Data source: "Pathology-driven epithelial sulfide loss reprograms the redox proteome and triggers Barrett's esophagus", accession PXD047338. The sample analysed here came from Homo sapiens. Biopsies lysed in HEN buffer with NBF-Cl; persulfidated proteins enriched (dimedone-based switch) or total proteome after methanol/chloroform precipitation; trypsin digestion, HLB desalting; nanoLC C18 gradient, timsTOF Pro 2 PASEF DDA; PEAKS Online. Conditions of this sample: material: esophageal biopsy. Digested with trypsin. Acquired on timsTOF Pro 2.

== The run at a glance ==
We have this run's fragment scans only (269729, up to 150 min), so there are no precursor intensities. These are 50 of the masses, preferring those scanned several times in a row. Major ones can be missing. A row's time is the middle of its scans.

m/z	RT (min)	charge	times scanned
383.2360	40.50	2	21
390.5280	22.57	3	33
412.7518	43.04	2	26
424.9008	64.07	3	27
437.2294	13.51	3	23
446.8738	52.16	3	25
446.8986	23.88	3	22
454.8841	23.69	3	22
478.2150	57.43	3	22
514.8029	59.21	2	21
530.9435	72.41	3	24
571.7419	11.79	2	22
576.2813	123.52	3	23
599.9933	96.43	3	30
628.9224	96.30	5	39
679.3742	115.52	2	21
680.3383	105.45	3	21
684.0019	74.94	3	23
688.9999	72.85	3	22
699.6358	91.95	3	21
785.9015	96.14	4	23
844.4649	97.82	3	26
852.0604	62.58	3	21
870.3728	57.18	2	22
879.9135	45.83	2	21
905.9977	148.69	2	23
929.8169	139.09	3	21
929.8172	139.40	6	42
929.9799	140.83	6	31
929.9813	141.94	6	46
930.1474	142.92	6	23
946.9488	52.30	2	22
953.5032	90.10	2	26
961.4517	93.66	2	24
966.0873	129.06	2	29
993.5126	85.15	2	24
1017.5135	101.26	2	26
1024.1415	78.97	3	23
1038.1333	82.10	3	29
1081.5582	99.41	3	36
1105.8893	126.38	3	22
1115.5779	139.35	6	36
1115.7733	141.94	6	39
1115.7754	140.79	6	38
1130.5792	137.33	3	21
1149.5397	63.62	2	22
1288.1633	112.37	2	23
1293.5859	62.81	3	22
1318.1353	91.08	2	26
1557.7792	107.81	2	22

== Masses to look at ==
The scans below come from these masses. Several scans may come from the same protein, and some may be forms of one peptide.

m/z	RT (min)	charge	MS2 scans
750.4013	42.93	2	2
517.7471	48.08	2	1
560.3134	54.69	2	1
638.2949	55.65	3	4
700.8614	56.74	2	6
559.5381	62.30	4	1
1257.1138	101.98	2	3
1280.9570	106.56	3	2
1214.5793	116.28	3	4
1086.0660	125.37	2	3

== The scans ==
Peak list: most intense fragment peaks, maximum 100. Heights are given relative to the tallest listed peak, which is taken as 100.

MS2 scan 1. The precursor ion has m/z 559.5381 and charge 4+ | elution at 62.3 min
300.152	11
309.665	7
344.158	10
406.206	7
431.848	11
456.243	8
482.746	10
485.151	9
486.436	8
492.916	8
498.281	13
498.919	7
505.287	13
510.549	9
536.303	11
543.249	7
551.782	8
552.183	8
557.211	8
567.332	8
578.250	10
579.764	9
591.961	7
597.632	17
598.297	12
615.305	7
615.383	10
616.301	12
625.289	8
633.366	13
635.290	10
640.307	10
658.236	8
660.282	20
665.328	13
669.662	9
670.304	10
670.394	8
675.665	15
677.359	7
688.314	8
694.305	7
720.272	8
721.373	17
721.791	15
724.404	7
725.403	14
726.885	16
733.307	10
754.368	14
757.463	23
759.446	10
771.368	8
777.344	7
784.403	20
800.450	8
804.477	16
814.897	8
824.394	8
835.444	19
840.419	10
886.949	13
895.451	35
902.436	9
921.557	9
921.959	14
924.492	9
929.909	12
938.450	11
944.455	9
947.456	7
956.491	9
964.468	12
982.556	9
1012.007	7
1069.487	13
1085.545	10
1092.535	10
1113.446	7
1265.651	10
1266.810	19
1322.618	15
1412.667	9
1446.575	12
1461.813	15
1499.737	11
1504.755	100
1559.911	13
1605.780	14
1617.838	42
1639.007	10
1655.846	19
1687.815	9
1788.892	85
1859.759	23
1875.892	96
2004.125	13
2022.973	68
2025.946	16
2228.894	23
Sequence: IVFSGNLFQHQEDSKKW(+15.99)R
ID confidence: likely
Competing matches: nothing close
Source protein: Protein Niban 2 (NIBAN2, Q96TA1), if the peptide is right
Peaks accounted for: 482.746 -> y7 2+, 505.287 -> y3, 615.305 -> y9 2+, 835.444 -> y6, 938.450 -> y15 2+, 947.456 -> y7-NH3, 964.468 -> y7, 1012.007 -> y16 2+, 1092.535 -> y8, 1504.755 -> y11, 1617.838 -> y12, 1788.892 -> y14, 1875.892 -> y15, 2022.973 -> y16

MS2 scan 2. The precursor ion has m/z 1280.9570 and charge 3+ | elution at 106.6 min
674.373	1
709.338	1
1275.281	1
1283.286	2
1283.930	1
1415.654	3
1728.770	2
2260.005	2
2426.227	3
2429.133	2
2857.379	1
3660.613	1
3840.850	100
Sequence: AKQVVSVVQDEEVGLPFEASPESPPPAS(+79.97)PDGVTEIR
ID confidence: possible
Competing matches: nothing close
Source protein: Protein Niban 2 (NIBAN2, Q96TA1), if the peptide is right
Peaks accounted for: 674.373 -> y6, 1275.281 -> prec-NH3 3+, 1415.654 -> y13, 1728.770 -> y16, 2260.005 -> y21, 2426.227 -> b23, 2857.379 -> b28-H3PO4, 3840.850 -> prec

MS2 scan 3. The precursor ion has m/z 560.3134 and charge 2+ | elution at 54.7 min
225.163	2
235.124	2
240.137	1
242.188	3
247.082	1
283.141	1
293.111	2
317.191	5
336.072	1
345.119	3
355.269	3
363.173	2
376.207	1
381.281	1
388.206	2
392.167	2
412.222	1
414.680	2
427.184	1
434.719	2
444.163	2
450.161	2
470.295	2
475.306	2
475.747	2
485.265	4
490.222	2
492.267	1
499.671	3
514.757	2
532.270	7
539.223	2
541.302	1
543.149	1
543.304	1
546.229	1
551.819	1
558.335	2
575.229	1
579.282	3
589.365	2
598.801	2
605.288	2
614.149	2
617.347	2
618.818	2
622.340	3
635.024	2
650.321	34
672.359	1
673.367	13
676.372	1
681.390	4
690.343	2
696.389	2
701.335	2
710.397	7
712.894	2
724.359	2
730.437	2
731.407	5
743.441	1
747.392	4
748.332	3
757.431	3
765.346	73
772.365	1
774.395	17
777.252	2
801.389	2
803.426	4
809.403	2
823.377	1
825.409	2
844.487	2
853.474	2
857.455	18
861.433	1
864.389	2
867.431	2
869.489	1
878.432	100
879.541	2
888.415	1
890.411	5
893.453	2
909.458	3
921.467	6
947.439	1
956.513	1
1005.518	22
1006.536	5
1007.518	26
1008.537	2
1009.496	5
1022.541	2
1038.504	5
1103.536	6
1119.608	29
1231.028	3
Sequence: LKIDFGEAAR
ID confidence: confident
Competing matches: nothing close
Source protein: Guanine nucleotide-binding protein G(i) subunit alpha-3 (GNAI3, P08754)
Peaks accounted for: 242.188 -> b2, 317.191 -> y3, 355.269 -> b3, 470.295 -> b4, 650.321 -> y6, 748.332 -> y7-NH3, 765.346 -> y7, 803.426 -> b7, 878.432 -> y8, 1006.536 -> y9, 1119.608 -> prec

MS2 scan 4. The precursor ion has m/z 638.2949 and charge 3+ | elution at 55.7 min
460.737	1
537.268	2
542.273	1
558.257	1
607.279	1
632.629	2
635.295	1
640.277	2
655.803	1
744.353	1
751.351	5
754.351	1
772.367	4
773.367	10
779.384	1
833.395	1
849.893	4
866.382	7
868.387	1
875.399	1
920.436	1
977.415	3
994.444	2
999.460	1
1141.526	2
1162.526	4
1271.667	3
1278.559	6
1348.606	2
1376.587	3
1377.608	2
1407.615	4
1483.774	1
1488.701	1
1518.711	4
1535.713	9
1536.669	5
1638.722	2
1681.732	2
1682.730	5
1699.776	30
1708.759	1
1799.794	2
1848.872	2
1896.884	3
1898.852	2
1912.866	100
Sequence: DVYKEHFQDDVFNEK
ID confidence: confident
Competing matches: nothing close
Source protein: Nicotinamide phosphoribosyltransferase (NAMPT, P43490)
Peaks accounted for: 537.268 -> y4, 542.273 -> KEHF internal, 632.629 -> prec-NH3 3+, 635.295 -> b5, 751.351 -> y6, 754.351 -> b6-H2O, 772.367 -> b6, 849.893 -> y13 2+, 866.382 -> y7, 977.415 -> y8-NH3, 994.444 -> y8, 1141.526 -> y9, 1162.526 -> b9, 1278.559 -> y10, 1348.606 -> a11, 1376.587 -> b11, 1407.615 -> y11, 1518.711 -> y12-NH3, 1535.713 -> y12, 1681.732 -> y13-NH3, 1912.866 -> prec

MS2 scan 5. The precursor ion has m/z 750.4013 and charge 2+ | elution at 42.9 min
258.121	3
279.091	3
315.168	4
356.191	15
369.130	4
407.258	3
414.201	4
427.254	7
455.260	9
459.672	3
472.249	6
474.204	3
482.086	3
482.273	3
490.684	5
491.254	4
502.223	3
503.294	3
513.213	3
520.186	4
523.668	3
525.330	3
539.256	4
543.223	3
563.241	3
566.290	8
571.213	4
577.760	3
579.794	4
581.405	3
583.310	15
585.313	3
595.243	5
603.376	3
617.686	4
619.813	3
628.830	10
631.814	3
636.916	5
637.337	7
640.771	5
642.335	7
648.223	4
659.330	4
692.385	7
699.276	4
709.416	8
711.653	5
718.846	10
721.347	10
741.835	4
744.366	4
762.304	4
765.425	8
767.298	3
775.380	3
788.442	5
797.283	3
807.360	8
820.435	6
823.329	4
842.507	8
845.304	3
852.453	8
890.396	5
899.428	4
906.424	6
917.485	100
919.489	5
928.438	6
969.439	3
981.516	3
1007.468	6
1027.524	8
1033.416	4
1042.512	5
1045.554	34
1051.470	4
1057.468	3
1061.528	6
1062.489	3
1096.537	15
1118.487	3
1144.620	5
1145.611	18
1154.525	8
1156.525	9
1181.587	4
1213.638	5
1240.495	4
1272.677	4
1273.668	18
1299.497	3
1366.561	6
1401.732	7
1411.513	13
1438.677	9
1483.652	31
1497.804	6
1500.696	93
Sequence: VQQVQPAM(+31.99)QAVIR
ID confidence: probable
Competing matches: nothing close
Source protein: Protein Niban 2 (NIBAN2, Q96TA1)
Peaks accounted for: 356.191 -> b3, 455.260 -> b4, 566.290 -> b5-NH3, 583.310 -> b5, 820.435 -> y7, 917.485 -> y8, 1042.512 -> b9, 1045.554 -> y9, 1144.620 -> y10, 1272.677 -> y11

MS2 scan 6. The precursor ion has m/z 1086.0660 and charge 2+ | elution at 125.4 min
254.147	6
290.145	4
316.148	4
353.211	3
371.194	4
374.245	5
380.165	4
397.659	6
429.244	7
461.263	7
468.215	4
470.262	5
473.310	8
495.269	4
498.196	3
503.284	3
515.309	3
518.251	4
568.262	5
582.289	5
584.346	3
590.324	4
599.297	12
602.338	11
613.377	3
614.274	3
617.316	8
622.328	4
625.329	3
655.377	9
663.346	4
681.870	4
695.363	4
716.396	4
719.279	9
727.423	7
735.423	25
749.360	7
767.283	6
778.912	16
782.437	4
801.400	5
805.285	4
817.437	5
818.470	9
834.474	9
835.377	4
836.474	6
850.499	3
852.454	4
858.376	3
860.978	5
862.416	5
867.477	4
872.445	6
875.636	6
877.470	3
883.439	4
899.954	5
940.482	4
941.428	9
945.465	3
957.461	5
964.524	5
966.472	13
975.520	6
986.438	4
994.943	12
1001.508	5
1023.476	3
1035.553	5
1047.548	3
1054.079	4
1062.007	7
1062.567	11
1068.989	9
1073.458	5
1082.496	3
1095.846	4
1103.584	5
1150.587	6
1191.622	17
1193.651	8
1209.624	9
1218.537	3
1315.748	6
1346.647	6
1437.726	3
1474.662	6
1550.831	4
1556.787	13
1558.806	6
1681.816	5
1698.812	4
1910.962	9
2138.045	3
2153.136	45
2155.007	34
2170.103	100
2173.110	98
Sequence: FILVENTYEEVVLQTVM(+15.99)K
ID confidence: probable
Competing matches: nothing close
Source protein: Protein Niban 2 (NIBAN2, Q96TA1)
Peaks accounted for: 374.245 -> b3, 473.310 -> b4, 584.346 -> b5-H2O, 622.328 -> y5, 716.396 -> b6, 817.437 -> b7, 834.474 -> y7, 1062.567 -> y9, 1191.622 -> y10, 1437.726 -> y12-H2O, 1681.816 -> y14-NH3, 1698.812 -> y14, 1910.962 -> y16

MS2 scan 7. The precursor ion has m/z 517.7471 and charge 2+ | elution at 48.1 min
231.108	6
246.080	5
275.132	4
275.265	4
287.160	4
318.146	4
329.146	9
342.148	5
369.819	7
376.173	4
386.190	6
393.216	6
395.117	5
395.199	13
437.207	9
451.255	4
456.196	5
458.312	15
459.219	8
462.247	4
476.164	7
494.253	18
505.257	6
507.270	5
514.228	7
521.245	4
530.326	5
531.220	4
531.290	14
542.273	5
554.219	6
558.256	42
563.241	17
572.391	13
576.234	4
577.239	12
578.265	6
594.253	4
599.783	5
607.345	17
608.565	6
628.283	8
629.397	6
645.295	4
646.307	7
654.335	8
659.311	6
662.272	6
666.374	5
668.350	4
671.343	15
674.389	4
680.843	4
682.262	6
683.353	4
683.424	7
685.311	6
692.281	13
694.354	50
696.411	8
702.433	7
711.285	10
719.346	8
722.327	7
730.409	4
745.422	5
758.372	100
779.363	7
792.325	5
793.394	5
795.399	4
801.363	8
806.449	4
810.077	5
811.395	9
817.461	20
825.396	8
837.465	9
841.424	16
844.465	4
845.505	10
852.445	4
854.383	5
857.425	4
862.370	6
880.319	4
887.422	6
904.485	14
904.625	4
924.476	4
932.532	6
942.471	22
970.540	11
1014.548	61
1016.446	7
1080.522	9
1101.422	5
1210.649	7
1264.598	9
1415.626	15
Sequence: EFSIYM(+15.99)TK
ID confidence: confident
Competing matches: nothing close
Source protein: Aspartate aminotransferase, mitochondrial (GOT2, P00505)
Peaks accounted for: 395.199 -> y3, 459.219 -> b4-H2O, 558.256 -> y4, 607.345 -> y5-CH4SO, 671.343 -> y5, 758.372 -> y6, 887.422 -> y7-H2O

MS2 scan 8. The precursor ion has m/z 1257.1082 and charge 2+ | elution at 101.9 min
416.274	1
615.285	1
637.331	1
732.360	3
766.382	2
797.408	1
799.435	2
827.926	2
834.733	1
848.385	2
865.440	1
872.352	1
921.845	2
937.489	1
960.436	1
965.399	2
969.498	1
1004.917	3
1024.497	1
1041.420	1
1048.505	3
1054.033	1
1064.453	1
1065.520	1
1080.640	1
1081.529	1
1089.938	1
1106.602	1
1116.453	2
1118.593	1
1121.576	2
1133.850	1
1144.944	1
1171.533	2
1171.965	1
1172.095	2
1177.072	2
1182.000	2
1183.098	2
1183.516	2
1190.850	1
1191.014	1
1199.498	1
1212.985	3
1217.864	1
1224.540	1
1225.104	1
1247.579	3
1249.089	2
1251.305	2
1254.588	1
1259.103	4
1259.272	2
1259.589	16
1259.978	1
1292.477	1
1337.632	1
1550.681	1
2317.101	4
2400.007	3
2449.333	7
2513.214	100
Sequence: DVFFKEVTDM(+15.99)NLNVINEGGIDK
ID confidence: possible
Competing matches: nothing close
Source protein: Protein Niban 2 (NIBAN2, Q96TA1), if the peptide is right
Peaks accounted for: 637.331 -> b5, 732.360 -> y7, 766.382 -> b6, 865.440 -> b7, 1081.529 -> b9

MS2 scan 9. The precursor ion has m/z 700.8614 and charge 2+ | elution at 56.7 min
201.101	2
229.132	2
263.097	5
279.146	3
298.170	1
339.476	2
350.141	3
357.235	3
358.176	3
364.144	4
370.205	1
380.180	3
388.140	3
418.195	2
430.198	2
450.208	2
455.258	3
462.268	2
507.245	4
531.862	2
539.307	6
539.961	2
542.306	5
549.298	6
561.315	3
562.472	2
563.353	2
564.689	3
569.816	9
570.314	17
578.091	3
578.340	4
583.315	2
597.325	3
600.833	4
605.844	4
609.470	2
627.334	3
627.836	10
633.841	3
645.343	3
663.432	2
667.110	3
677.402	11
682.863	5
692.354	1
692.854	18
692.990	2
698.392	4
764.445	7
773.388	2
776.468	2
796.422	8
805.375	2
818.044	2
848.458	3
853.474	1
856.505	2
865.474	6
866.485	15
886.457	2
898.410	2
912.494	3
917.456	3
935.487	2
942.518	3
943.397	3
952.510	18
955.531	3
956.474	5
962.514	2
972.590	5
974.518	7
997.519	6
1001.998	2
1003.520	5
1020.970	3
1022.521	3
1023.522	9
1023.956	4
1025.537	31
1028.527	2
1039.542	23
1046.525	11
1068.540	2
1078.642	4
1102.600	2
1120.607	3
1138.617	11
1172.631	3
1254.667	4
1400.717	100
Sequence: FDVSSTSVFKQR
ID confidence: confident
Competing matches: nothing close
Source protein: Protein Niban 2 (NIBAN2, Q96TA1)
Peaks accounted for: 462.268 -> SVFK internal, 561.315 -> y4-NH3, 569.816 -> y10 2+, 578.340 -> y4, 627.334 -> y11 2+, 677.402 -> y5, 692.354 -> prec-NH3 2+, 764.445 -> y6, 805.375 -> b8-H2O, 848.458 -> y7-NH3, 865.474 -> y7, 935.487 -> y8-NH3, 952.510 -> y8, 1022.521 -> y9-NH3, 1039.542 -> y9, 1120.607 -> y10-H2O, 1138.617 -> y10, 1400.717 -> prec

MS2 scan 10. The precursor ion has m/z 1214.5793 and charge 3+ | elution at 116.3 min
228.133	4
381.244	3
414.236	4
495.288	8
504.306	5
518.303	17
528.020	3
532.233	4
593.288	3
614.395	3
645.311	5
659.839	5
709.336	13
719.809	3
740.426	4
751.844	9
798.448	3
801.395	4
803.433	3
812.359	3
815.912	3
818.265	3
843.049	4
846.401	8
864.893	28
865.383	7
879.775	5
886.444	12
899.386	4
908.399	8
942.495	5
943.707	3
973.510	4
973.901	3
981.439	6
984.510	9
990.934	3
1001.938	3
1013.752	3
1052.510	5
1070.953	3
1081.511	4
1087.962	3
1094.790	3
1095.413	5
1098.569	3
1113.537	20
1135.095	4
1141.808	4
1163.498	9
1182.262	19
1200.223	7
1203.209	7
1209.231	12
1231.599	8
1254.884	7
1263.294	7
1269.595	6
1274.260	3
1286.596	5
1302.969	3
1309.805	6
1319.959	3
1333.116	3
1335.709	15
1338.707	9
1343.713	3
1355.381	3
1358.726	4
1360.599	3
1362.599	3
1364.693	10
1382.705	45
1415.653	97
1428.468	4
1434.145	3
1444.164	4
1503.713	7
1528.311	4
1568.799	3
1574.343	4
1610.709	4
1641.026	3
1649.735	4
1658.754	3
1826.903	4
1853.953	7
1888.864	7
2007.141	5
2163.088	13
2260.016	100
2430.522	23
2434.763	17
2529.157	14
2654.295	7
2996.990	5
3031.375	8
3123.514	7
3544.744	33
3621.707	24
Sequence: QVVSVVQDEEVGLPFEASPESPPPAS(+79.97)PDGVTEIR
ID confidence: likely
Competing matches: nothing close
Source protein: Protein Niban 2 (NIBAN2, Q96TA1), if the peptide is right
Peaks accounted for: 228.133 -> b2, 414.236 -> b4, 495.288 -> b5-H2O, 740.426 -> b7, 751.844 -> y14 2+, 815.912 -> y16-H3PO4 2+, 864.893 -> y16 2+, 886.444 -> y8, 899.386 -> y17-H2O 2+, 908.399 -> y17 2+, 984.510 -> b9, 1081.511 -> y21-H3PO4 2+, 1113.537 -> b10, 1364.693 -> b13-H2O, 1382.705 -> b13, 1415.653 -> y13, 1649.735 -> y31-NH3 2+, 1826.903 -> b17, 2260.016 -> y21, 2529.157 -> y24

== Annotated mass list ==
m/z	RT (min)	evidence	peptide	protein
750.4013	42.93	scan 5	VQQVQPAM(+31.99)QAVIR	NIBAN2
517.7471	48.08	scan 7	EFSIYM(+15.99)TK	GOT2
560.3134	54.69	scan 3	LKIDFGEAAR	GNAI3
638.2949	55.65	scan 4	DVYKEHFQDDVFNEK	NAMPT
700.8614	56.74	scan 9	FDVSSTSVFKQR	NIBAN2
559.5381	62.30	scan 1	IVFSGNLFQHQEDSKKW(+15.99)R (uncertain)	NIBAN2, if the peptide is right
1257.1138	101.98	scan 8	DVFFKEVTDM(+15.99)NLNVINEGGIDK (uncertain)	NIBAN2, if the peptide is right
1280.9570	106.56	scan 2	AKQVVSVVQDEEVGLPFEASPESPPPAS(+79.97)PDGVTEIR (uncertain)	NIBAN2, if the peptide is right
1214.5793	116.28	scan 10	QVVSVVQDEEVGLPFEASPESPPPAS(+79.97)PDGVTEIR (uncertain)	NIBAN2, if the peptide is right
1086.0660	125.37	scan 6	FILVENTYEEVVLQTVM(+15.99)K	NIBAN2

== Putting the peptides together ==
- Scans 5, 6 and 9: 3 peptides of Protein Niban 2 (NIBAN2, Q96TA1). These scans cover residues 294-306, 421-432 and 530-547 of its 746 residues. Scans 1, 2, 8 and 10 may belong here too.